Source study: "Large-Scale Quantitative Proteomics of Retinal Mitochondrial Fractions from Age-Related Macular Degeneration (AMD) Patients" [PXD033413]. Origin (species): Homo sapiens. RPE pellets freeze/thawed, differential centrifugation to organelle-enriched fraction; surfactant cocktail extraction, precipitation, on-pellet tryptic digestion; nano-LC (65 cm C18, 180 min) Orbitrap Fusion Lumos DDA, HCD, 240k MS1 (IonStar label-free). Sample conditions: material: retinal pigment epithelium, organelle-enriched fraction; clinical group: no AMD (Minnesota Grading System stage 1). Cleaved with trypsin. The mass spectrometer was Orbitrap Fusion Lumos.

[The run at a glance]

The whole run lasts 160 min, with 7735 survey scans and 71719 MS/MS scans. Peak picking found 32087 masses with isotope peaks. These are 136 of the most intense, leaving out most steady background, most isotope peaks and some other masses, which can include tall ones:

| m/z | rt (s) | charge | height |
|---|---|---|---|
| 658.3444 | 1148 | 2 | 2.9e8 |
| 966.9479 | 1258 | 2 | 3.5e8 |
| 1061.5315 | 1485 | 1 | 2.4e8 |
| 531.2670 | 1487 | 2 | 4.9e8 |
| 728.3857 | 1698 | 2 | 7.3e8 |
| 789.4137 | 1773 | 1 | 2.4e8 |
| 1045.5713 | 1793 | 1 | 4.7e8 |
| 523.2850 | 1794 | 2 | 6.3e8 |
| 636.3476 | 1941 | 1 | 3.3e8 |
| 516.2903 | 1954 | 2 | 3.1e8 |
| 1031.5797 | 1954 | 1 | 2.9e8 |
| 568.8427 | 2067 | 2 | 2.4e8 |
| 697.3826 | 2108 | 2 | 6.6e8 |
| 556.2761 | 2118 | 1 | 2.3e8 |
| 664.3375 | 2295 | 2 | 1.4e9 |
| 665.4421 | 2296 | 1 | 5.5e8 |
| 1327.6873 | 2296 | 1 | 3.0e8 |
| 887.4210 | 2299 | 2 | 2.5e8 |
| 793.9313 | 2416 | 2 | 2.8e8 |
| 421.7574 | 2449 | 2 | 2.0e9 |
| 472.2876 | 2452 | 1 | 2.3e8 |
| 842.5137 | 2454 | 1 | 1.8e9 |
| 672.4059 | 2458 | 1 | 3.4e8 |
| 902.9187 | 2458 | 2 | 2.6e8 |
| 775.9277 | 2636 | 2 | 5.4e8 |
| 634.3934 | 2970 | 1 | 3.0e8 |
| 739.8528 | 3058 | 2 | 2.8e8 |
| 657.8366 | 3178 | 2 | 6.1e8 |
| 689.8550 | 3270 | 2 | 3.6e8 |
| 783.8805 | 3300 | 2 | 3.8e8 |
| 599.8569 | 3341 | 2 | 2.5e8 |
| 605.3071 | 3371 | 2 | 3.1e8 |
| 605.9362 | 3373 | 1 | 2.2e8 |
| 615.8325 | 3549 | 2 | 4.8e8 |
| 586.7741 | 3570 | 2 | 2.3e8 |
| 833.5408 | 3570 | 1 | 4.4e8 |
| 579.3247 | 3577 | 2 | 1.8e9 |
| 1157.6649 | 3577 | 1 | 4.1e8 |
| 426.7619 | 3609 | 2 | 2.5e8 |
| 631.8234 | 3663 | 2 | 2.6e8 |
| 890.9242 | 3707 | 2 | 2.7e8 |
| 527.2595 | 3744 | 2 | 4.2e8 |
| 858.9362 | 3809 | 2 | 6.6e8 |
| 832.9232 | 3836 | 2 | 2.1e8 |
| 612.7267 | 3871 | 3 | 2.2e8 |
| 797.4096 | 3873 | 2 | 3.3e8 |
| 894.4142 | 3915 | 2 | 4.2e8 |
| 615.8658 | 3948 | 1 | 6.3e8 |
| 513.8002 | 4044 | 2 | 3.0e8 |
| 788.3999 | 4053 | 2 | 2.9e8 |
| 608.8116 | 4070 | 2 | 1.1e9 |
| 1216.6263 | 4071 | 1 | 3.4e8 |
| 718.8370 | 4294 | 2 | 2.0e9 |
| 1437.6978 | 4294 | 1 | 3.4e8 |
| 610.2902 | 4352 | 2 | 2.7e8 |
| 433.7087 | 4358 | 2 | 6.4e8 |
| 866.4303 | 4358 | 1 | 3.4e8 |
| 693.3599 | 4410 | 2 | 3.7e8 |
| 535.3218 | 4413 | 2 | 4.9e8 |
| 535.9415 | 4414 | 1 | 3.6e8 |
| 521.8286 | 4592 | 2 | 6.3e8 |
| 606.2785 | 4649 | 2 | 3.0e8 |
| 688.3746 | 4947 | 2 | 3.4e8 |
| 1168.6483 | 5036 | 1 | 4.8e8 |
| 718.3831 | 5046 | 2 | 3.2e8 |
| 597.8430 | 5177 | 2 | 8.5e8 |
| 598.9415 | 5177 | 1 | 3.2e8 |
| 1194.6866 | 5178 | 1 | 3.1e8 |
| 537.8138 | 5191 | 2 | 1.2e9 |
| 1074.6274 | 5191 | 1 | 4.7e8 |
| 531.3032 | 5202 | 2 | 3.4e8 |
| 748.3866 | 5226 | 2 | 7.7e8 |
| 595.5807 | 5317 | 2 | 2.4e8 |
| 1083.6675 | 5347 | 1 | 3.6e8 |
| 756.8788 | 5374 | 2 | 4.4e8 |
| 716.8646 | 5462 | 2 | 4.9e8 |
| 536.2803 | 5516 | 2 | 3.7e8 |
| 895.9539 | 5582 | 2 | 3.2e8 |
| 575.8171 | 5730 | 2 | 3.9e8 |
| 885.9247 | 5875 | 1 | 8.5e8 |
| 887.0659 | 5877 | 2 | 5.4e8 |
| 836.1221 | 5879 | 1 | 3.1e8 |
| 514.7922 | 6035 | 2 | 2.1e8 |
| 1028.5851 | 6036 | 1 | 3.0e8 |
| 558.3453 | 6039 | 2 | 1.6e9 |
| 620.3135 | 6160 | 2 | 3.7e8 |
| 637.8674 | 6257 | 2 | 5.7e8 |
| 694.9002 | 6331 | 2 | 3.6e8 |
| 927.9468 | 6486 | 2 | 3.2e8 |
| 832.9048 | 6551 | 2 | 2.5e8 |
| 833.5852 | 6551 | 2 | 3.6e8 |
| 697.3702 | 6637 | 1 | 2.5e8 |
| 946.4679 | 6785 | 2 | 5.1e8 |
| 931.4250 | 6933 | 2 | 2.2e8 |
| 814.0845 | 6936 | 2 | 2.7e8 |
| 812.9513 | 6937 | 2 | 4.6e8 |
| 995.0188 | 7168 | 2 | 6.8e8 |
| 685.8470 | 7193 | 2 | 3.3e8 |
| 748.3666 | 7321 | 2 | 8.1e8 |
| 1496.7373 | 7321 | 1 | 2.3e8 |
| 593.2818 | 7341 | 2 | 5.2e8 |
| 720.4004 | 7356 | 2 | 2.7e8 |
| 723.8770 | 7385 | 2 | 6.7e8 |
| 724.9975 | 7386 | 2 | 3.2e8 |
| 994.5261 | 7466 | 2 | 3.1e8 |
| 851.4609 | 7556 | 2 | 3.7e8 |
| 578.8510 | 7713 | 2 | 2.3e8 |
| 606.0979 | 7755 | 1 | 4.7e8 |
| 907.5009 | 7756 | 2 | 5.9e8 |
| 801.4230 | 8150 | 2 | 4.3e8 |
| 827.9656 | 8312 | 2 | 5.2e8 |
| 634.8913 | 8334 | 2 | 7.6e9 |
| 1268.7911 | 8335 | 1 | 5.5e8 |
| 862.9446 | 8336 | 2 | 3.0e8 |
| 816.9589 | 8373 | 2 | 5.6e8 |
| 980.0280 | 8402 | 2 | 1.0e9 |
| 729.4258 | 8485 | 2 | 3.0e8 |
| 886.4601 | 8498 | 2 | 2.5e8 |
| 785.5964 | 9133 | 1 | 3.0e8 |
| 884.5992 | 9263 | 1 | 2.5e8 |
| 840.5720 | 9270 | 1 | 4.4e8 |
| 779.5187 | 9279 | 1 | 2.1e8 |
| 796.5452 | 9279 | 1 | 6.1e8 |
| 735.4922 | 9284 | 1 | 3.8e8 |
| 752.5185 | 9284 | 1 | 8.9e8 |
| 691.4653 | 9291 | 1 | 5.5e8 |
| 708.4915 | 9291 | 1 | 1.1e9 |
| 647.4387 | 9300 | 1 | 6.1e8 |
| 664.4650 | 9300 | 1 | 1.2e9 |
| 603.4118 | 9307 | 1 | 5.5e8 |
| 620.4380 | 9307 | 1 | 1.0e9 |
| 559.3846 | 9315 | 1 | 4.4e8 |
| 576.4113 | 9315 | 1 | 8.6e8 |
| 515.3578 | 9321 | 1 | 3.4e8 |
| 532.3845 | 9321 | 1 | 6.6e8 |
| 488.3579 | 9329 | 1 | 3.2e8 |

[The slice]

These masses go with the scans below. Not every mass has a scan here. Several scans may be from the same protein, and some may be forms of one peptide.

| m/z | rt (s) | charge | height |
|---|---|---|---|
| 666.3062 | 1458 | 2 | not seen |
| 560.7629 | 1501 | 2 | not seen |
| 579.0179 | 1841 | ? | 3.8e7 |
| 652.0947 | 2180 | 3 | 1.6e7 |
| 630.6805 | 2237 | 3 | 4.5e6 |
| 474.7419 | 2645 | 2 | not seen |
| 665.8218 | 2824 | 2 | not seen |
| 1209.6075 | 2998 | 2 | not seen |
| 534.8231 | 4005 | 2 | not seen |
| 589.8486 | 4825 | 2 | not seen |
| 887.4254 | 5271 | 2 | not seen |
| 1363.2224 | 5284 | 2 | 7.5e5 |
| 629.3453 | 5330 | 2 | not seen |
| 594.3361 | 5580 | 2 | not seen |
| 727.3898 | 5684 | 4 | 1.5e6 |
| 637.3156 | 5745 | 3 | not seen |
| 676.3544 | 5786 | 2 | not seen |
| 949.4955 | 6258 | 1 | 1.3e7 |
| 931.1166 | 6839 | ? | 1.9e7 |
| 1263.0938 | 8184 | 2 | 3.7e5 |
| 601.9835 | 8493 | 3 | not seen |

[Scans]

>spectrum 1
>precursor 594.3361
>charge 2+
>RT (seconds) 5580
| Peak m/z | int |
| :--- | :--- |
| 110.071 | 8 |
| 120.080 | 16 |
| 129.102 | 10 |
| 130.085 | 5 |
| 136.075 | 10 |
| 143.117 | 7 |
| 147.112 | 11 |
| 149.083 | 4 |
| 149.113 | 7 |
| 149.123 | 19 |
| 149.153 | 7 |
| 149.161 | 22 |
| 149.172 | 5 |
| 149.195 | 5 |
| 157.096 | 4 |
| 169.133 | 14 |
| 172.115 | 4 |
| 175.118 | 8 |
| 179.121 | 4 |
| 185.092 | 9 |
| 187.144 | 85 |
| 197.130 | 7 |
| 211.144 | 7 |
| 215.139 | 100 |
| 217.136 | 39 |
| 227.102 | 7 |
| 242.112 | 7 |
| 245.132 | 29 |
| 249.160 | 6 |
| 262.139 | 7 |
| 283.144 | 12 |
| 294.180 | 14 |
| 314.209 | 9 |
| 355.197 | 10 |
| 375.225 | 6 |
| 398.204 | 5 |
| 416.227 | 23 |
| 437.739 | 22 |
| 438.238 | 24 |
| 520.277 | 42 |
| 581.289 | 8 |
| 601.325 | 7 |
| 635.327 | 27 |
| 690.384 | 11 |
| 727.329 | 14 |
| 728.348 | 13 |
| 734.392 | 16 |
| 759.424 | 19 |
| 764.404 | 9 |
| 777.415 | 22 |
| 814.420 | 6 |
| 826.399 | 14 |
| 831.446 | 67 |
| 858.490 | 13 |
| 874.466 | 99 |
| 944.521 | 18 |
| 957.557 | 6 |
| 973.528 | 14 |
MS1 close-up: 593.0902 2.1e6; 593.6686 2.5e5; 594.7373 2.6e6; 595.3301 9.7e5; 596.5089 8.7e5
Proposed peptide: TLVPSGLPEFK
Probability: 99%
Peaks accounted for:
147.112	y1
294.180	y2
520.277	y4
690.384	y6
777.415	y7
874.466	y8
437.739	y8^2
973.528	y9
215.139	b2
314.209	b3
129.102	y1-H2O
130.085	y1-NH3
197.130	b2-H2O
187.144	a2
157.096	internal-PS-CO
185.092	internal-PS
211.144	internal-LP
227.102	internal-PE
242.112	internal-PSG
355.197	internal-PSGL
581.289	internal-PSGLPE
120.080	F immonium
438.238	y8^2 iso1

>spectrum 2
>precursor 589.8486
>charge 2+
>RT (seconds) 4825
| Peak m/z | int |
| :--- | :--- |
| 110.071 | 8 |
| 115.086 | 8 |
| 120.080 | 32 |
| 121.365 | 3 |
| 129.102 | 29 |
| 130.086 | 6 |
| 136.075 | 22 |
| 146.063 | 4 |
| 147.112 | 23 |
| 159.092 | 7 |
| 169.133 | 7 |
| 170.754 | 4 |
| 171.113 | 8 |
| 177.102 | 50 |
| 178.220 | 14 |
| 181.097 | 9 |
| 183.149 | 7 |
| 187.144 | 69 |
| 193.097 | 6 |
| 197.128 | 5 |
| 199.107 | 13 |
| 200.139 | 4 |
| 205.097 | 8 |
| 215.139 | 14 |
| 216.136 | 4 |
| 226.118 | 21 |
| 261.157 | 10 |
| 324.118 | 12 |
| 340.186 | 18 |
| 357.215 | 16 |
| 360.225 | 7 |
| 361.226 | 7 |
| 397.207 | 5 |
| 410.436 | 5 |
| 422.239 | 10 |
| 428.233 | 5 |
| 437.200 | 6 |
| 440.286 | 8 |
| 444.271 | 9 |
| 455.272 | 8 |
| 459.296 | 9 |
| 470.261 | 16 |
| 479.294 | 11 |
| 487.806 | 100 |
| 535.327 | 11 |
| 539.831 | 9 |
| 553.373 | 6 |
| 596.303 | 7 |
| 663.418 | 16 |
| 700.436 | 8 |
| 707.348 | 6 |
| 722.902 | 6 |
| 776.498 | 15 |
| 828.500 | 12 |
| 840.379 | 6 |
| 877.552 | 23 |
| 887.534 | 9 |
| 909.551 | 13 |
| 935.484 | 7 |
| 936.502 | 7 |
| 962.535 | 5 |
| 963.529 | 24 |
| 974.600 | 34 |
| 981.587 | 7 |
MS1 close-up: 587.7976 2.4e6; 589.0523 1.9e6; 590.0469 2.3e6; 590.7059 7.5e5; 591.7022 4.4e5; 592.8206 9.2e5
Proposed peptide: GFPTIKIFQK
Probability: 99%
Peaks accounted for:
147.112	y1
422.239	y3
535.327	y4
663.418	y5
776.498	y6
877.552	y7
974.600	y8
487.806	y8^2
205.097	b2
129.102	y1-H2O
130.086	y1-NH3
479.294	y8-NH3^2
177.102	a2
440.286	internal-PTIK
553.373	internal-PTIKI
700.436	internal-PTIKIF
120.080	F immonium

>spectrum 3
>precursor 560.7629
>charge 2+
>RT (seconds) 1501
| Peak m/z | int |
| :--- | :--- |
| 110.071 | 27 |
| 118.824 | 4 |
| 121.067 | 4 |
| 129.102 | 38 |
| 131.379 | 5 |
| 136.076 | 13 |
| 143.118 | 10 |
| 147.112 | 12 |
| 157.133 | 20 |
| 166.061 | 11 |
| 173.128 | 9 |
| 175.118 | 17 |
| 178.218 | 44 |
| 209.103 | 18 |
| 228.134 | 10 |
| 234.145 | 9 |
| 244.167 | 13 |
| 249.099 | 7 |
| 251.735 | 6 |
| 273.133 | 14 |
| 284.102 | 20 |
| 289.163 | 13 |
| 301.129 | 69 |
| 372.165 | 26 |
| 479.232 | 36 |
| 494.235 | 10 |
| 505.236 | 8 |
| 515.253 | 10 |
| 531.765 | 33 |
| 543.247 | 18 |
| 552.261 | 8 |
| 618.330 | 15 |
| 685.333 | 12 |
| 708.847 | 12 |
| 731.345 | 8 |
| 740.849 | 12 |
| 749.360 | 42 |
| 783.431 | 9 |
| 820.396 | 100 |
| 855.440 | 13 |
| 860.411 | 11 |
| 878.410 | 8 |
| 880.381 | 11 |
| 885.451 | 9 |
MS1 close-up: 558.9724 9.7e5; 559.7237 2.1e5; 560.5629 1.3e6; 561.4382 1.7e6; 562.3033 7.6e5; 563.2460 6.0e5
Proposed peptide: YHAMISENR
Probability: 99%
Peaks accounted for:
175.118	y1
289.163	y2
505.236	y4
749.360	y6
820.396	y7
479.232	y8^2
301.129	b2
372.165	b3
731.345	y6-H2O
273.133	a2
209.103	internal-HA
110.071	H immonium
136.076	Y immonium

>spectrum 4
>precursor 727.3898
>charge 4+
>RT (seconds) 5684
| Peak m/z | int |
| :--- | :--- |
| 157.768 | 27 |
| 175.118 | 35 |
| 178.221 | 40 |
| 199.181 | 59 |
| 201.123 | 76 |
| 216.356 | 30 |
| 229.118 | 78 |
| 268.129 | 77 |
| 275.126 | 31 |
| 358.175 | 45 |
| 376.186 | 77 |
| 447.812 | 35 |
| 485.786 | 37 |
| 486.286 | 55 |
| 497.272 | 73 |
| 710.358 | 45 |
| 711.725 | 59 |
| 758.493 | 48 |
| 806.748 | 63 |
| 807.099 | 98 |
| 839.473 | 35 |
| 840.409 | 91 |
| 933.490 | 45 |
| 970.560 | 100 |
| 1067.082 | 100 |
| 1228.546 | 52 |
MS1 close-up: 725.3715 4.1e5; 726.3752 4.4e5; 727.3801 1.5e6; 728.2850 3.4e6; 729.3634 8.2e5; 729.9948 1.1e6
Proposed peptide: EVFLPSTPGLGMHVEVKDPDGKVVLSR
Probability: 90%
Peaks accounted for:
175.118	y1
758.493	y7
970.560	y9
485.786	y9^2
839.473	y15^2
933.490	y17^2
1067.082	y20^2
711.725	y20^3
229.118	b2
376.186	b3
358.175	b3-H2O
201.123	a2
497.272	internal-PDGKV

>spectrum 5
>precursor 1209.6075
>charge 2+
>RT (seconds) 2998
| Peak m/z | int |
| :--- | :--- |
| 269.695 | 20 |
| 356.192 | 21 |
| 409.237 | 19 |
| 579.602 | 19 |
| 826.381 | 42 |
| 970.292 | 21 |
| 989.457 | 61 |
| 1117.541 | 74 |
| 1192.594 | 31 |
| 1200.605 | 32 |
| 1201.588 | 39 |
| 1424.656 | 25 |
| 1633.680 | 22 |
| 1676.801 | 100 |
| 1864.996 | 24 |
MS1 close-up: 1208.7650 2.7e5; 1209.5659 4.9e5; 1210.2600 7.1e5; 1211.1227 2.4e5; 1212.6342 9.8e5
Proposed peptide: AIGGGLSSVGGGSSTIKYTTTSSSSR
Probability: 60%
Competing matches: another sequence or form, 40%
Peaks accounted for:
826.381	y8
989.457	y9
1117.541	y10
1676.801	y17
356.192	b5
1200.605	precursor-H2O^2

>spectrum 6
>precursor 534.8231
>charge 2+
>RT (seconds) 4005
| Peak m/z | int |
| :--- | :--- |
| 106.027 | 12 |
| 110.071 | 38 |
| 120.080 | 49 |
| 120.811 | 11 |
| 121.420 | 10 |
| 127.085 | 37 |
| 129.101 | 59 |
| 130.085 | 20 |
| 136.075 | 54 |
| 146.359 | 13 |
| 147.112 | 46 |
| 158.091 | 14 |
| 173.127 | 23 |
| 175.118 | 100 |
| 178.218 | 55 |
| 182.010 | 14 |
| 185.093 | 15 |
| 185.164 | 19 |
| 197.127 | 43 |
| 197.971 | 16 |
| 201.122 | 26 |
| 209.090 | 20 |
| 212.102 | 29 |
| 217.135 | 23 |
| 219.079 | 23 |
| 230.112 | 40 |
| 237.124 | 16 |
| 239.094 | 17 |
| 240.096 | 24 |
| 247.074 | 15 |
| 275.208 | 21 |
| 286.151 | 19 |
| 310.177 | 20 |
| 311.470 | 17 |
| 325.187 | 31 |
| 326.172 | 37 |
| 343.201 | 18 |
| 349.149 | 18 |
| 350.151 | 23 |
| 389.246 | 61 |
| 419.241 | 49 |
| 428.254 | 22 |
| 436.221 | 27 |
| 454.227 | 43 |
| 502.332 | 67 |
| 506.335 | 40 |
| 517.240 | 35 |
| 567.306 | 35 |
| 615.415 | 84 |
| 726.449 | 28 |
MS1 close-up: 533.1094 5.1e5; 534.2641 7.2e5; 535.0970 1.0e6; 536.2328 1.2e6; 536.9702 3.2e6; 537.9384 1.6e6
Proposed peptide: [-17.0265]-QLTQLINKK
Probability: 99%
Peaks accounted for:
147.112	y1
275.208	y2
389.246	y3
502.332	y4
615.415	y5
326.172	b3
454.227	b4
567.306	b5
129.101	y1-H2O
130.085	y1-NH3
726.449	y6-NH3
436.221	b4-H2O
197.127	a2

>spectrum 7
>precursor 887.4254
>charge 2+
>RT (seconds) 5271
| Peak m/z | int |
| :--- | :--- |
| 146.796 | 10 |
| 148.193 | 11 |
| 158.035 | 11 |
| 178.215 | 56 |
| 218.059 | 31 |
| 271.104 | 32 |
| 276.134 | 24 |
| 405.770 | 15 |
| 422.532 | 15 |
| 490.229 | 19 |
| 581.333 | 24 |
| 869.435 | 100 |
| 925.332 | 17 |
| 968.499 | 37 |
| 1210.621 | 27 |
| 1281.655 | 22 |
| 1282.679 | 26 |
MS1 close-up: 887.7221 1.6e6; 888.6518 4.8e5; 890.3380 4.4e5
Proposed peptide: GC[+57.0215]FQAEIVPVTTTVHD
Probability: 90%
Peaks accounted for:
271.104	y2
869.435	y8
968.499	y9
1210.621	y11
1281.655	y12
218.059	b2
276.134	internal-FQ

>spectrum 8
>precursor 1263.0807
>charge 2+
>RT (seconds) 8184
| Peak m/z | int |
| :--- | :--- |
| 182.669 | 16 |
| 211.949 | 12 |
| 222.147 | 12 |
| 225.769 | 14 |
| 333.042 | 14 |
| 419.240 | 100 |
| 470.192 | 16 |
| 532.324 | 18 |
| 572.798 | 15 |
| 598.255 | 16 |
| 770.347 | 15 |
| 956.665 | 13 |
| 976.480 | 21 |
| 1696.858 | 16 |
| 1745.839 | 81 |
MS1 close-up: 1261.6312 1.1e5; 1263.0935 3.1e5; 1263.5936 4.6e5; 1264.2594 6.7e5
Proposed peptide: [-17.0265]-QAPEENQPTNESLQEEWIPFR
Probability: 60%
Competing matches: another sequence or form, 40%
Peaks accounted for:
419.240	y3
532.324	y4
976.480	y7
1745.839	y14
470.192	internal-PEEN

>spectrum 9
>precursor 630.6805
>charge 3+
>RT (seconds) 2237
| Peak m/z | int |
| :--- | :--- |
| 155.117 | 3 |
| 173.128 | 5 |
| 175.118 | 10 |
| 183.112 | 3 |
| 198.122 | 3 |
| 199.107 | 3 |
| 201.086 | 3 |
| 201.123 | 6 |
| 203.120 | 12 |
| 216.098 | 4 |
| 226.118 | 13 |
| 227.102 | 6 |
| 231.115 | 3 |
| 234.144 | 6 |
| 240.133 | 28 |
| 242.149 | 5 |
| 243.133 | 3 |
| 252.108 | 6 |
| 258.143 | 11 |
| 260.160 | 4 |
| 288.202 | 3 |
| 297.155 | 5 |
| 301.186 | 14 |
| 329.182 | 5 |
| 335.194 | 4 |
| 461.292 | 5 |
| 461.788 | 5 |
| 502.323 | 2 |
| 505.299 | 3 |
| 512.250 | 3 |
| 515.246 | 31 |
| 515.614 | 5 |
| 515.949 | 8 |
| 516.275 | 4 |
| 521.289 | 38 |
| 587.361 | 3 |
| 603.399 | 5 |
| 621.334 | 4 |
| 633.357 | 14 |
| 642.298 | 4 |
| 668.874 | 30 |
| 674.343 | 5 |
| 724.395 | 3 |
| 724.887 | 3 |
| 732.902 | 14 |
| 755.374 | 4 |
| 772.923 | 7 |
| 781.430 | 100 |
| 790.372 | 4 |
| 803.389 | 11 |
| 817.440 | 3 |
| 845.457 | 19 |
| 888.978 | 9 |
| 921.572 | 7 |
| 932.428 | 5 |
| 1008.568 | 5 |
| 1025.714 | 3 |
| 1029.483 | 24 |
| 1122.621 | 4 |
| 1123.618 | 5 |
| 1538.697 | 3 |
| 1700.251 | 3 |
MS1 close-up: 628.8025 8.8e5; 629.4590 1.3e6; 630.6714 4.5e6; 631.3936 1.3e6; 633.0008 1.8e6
Proposed peptide: LSGAPQASAADVVVVHGRR
Probability: 99%
Peaks accounted for:
175.118	y1
921.572	y8
461.292	y8^2
633.357	y12^2
668.874	y13^2
732.902	y14^2
781.430	y15^2
845.457	y17^2
888.978	y18^2
201.123	b2
258.143	b3
329.182	b4
724.395	y14-NH3^2
772.923	y15-NH3^2
183.112	b2-H2O
240.133	b3-H2O
173.128	a2
301.186	a4
198.122	internal-PQ-CO
216.098	internal-SGA
226.118	internal-PQ
297.155	internal-APQ

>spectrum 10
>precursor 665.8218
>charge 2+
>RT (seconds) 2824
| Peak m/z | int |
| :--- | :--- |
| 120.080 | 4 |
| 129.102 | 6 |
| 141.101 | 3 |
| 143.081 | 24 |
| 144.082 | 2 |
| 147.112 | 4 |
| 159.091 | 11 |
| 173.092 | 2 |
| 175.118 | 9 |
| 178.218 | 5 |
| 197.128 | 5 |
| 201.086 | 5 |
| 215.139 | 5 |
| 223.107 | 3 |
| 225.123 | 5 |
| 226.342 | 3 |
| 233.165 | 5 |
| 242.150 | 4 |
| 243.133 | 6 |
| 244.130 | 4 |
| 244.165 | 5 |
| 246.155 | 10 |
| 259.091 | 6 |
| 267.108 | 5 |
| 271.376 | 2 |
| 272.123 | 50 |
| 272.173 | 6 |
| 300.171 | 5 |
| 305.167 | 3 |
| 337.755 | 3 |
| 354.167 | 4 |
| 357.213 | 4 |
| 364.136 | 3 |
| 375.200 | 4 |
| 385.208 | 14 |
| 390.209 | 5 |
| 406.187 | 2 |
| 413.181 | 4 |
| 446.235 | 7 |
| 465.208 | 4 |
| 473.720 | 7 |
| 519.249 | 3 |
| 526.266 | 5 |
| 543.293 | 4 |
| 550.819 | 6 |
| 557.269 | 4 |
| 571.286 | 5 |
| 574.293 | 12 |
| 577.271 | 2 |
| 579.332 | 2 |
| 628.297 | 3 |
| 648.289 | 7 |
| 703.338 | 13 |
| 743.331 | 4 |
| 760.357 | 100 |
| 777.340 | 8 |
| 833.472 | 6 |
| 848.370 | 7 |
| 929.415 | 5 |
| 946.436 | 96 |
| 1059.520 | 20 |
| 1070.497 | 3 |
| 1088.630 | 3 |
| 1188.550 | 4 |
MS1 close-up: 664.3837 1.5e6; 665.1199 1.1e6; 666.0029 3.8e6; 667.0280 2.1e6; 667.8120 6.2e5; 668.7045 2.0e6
Proposed peptide: AAELWGEQAEAR
Probability: 99%
Peaks accounted for:
175.118	y1
246.155	y2
375.200	y3
446.235	y4
574.293	y5
703.338	y6
760.357	y7
946.436	y8
473.720	y8^2
1059.520	y9
1188.550	y10
143.081	b2
272.123	b3
385.208	b4
571.286	b5
557.269	y5-NH3
743.331	y7-NH3
929.415	y8-NH3
465.208	y8-NH3^2
244.130	a3
357.213	a4
543.293	a5
173.092	internal-AE-CO
201.086	internal-AE
215.139	internal-EL-CO
225.123	internal-EL-H2O
243.133	internal-EL
272.173	internal-LW-CO
300.171	internal-LW
159.091	W immonium
144.082	b2 iso1

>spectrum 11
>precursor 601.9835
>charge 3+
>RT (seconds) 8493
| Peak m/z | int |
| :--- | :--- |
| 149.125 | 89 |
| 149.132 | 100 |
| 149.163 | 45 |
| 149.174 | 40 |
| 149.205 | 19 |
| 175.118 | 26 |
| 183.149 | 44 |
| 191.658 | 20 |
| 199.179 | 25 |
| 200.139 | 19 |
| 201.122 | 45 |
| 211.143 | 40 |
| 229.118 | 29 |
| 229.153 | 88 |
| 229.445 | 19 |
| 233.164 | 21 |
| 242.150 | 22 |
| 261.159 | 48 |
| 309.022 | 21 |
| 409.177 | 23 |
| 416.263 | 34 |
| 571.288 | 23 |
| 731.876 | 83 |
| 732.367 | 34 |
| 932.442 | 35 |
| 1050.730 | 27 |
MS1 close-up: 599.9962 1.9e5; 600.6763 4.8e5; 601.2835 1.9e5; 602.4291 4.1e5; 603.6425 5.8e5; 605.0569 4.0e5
Proposed peptide: unknown

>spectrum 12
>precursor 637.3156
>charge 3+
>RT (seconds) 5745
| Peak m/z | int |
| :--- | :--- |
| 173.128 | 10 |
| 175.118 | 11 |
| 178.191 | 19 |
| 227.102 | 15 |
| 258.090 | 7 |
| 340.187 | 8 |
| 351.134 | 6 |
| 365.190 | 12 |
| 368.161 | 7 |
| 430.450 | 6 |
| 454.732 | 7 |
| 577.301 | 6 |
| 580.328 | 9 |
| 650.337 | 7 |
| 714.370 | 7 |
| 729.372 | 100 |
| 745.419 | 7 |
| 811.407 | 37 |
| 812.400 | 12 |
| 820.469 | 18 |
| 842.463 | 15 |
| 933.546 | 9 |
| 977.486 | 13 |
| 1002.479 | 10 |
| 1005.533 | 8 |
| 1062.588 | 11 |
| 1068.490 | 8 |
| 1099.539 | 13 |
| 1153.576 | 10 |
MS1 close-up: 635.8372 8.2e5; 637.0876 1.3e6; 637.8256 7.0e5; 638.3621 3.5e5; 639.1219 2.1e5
Proposed peptide: ERPGLGSNPC[+57.0215]IPFFYR
Probability: 90%
Peaks accounted for:
175.118	y1
729.372	y5
365.190	y5^2
842.463	y6
1002.479	y7
1099.539	y8
811.407	b8
454.732	b9^2
1068.490	b10
258.090	internal-PC[+57.0215]

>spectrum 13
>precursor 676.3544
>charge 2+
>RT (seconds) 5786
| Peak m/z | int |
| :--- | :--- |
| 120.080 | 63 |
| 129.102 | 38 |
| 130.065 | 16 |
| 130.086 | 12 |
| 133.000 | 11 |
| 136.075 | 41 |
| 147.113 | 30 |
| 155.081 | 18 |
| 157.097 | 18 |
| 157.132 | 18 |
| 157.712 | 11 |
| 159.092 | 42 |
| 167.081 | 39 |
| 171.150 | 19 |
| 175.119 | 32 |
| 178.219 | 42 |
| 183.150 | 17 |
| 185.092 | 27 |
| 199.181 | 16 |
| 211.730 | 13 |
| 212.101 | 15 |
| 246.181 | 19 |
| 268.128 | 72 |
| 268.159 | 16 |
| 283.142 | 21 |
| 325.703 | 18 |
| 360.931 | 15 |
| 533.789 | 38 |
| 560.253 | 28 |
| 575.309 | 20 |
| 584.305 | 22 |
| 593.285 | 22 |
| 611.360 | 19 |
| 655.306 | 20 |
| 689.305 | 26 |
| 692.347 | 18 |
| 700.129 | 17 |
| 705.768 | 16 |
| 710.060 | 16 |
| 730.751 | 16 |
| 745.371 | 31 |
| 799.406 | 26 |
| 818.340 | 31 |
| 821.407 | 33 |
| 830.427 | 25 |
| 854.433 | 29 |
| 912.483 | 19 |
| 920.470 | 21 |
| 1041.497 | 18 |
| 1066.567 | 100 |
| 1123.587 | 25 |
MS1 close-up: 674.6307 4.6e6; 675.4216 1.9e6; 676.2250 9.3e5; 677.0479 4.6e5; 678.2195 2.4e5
Proposed peptide: PSTPGLGMHVEVK
Probability: 99%
Peaks accounted for:
147.113	y1
246.181	y2
799.406	y7
912.483	y8
1066.567	y10
533.789	y10^2
584.305	y11^2
185.092	b2
129.102	y1-H2O
130.086	y1-NH3
575.309	y11-H2O^2
167.081	b2-H2O
268.128	b3-H2O
157.097	a2
593.285	internal-PGLGMH

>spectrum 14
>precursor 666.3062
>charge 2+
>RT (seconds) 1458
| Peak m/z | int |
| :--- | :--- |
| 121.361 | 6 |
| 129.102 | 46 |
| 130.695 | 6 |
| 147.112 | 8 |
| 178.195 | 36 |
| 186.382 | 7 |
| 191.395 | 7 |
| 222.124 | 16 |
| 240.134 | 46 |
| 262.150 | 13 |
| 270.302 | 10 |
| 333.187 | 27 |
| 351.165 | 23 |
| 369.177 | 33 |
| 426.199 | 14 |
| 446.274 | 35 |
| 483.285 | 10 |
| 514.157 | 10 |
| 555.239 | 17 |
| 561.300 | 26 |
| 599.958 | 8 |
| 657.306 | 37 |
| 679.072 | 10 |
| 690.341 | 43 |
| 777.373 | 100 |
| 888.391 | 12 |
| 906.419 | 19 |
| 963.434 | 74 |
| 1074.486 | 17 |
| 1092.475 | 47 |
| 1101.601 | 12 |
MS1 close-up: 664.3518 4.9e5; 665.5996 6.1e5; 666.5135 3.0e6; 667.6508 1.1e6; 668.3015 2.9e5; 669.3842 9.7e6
Proposed peptide: [-17.0265]-QKEGESEDLASR
Probability: 99%
Peaks accounted for:
262.150	y2
333.187	y3
446.274	y4
561.300	y5
690.341	y6
777.373	y7
906.419	y8
963.434	y9
1092.475	y10
240.134	b2
369.177	b3
426.199	b4
555.239	b5
888.391	y8-H2O
222.124	b2-H2O
351.165	b3-H2O
657.306	precursor-H2O^2

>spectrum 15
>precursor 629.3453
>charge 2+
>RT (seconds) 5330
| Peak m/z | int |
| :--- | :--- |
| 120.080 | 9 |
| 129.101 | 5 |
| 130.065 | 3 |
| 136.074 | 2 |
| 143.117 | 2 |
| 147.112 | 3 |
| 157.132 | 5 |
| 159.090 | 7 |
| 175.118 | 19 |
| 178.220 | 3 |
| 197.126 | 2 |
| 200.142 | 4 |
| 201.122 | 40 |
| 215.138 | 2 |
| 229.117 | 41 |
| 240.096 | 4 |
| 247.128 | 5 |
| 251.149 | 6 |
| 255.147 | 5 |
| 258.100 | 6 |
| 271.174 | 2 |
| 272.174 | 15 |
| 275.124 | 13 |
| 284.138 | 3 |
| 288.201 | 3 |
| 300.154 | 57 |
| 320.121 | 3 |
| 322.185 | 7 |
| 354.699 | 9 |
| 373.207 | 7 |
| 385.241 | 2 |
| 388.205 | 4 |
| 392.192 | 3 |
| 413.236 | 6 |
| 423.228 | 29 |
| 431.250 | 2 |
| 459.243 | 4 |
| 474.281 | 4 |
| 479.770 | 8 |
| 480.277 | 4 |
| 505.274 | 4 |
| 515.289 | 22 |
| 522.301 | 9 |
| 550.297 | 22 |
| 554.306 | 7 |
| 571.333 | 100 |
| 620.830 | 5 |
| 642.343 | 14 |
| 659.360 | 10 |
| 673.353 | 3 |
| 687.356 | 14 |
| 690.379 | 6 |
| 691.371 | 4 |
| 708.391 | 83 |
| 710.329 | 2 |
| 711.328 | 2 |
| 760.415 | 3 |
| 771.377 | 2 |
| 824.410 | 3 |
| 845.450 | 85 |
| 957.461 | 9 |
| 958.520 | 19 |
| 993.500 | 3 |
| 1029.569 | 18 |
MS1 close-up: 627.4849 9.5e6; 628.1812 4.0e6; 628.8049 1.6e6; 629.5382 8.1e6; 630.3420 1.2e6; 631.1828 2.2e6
Proposed peptide: DIAIHHPWIR
Probability: 99%
Peaks accounted for:
175.118	y1
288.201	y2
474.281	y3
571.333	y4
708.391	y5
354.699	y5^2
845.450	y6
423.228	y6^2
479.770	y7^2
1029.569	y8
515.289	y8^2
229.117	b2
300.154	b3
413.236	b4
550.297	b5
687.356	b6
271.174	y2-NH3
554.306	y4-NH3
691.371	y5-NH3
201.122	a2
385.241	a4
522.301	a5
659.360	a6
620.830	precursor-NH3^2
247.128	internal-HH-CO
251.149	internal-IH
275.124	internal-HH
284.138	internal-PW
322.185	internal-AIH
388.205	internal-IHH
459.243	internal-AIHH
159.090	W immonium

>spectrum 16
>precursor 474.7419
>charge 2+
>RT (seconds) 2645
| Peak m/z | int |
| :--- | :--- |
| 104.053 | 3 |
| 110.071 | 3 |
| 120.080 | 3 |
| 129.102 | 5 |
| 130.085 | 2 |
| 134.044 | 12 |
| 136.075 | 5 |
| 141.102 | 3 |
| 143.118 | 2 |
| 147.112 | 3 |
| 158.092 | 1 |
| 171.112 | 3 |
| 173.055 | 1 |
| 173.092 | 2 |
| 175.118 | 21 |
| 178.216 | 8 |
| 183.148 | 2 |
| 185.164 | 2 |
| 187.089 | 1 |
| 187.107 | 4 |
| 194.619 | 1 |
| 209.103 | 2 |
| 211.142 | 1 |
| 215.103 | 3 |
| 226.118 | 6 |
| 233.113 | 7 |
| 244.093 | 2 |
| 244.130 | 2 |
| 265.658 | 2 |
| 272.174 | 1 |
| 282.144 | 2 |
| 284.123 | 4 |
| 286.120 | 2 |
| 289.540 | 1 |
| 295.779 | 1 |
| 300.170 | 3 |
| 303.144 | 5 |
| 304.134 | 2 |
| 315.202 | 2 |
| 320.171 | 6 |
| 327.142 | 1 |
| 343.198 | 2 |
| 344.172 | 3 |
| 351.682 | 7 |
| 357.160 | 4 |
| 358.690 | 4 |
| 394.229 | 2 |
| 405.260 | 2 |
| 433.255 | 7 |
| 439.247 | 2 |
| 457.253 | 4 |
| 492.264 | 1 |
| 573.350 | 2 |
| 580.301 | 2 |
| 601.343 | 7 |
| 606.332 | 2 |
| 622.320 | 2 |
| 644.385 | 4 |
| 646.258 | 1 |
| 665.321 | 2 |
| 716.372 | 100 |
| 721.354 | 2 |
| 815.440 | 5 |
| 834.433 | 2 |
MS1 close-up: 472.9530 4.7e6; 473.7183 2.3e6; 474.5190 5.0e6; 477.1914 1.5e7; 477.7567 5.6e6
Proposed peptide: YRIPADVD
Probability: 99%
Peaks accounted for:
134.044	y1
233.113	y2
320.171	b2
433.255	b3
265.658	b4^2
601.343	b5
716.372	b6
358.690	b6^2
815.440	b7
215.103	y2-H2O
303.144	b2-NH3
405.260	a3
573.350	a5
183.148	internal-IP-CO
211.142	internal-IP
284.123	internal-PAD
136.075	Y immonium

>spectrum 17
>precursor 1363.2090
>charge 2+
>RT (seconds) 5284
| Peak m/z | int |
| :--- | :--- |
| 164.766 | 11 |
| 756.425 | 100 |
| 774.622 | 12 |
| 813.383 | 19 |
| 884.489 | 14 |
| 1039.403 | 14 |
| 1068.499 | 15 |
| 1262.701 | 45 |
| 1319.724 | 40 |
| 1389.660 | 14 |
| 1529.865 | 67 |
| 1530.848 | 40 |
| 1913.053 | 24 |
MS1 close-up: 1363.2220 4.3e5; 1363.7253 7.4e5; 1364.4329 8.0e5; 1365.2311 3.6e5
Proposed peptide: SGAVAGGPDTPSAQPLGPPALQPGPGLSTK
Probability: 60%
Competing matches: another sequence or form, 40%
Peaks accounted for:
756.425	y8
884.489	y9
1262.701	y13
1319.724	y14
1529.865	y16
1913.053	y20
813.383	b10
1068.499	b13
1389.660	b16-NH3

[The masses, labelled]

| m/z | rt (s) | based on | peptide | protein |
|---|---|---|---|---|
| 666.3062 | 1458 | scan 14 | [-17.0265]-QKEGESEDLASR | GOLGA2 |
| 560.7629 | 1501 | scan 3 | YHAMISENR | CCDC127 |
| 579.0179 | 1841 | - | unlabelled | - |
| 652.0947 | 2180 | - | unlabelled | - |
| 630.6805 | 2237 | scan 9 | LSGAPQASAADVVVVHGRR | ACAA1 |
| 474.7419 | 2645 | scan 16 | YRIPADVD | CRYAB |
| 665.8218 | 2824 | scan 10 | AAELWGEQAEAR | GOLGA2 |
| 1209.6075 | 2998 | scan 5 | AIGGGLSSVGGGSSTIKYTTTSSSSR (uncertain) | KRT6A (or a close relative), a contaminant, if the peptide is right |
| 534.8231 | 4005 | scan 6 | [-17.0265]-QLTQLINKK | TRIP11 |
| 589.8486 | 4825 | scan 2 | GFPTIKIFQK | PDIA6 |
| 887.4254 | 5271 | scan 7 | GC[+57.0215]FQAEIVPVTTTVHD | ACAA1 |
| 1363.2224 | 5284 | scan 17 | SGAVAGGPDTPSAQPLGPPALQPGPGLSTK (uncertain) | FARP2, if the peptide is right |
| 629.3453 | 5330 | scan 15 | DIAIHHPWIR | CRYAB |
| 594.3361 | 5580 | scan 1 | TLVPSGLPEFK | FARP2 |
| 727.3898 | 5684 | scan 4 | EVFLPSTPGLGMHVEVKDPDGKVVLSR | TMED4 |
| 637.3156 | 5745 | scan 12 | ERPGLGSNPC[+57.0215]IPFFYR | GOLGA2 |
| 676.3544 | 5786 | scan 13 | PSTPGLGMHVEVK | TMED4 |
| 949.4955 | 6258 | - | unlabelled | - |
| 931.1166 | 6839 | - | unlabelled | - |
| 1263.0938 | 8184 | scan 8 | [-17.0265]-QAPEENQPTNESLQEEWIPFR (uncertain) | PAFAH2, if the peptide is right |
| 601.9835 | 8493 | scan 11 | unlabelled | - |

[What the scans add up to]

- Scans 4 and 13: 2 peptides of Transmembrane emp24 domain-containing protein 4 (TMED4, Q7Z7H5). These scans cover residues 66-92 of its 227 residues.
- Scans 7 and 9: 2 peptides of 3-ketoacyl-CoA thiolase, peroxisomal (ACAA1, P09110). These scans cover residues 27-45 and 217-232 of its 424 residues.
- Scans 10, 12 and 14: 3 peptides of Golgin subfamily A member 2 (GOLGA2, Q08379). These scans cover residues 246-257, 510-521 and 975-990 of its 1002 residues.
- Scans 15 and 16: 2 peptides of Alpha-crystallin B chain (CRYAB, P02511). These scans cover residues 2-11 and 122-129 of its 175 residues.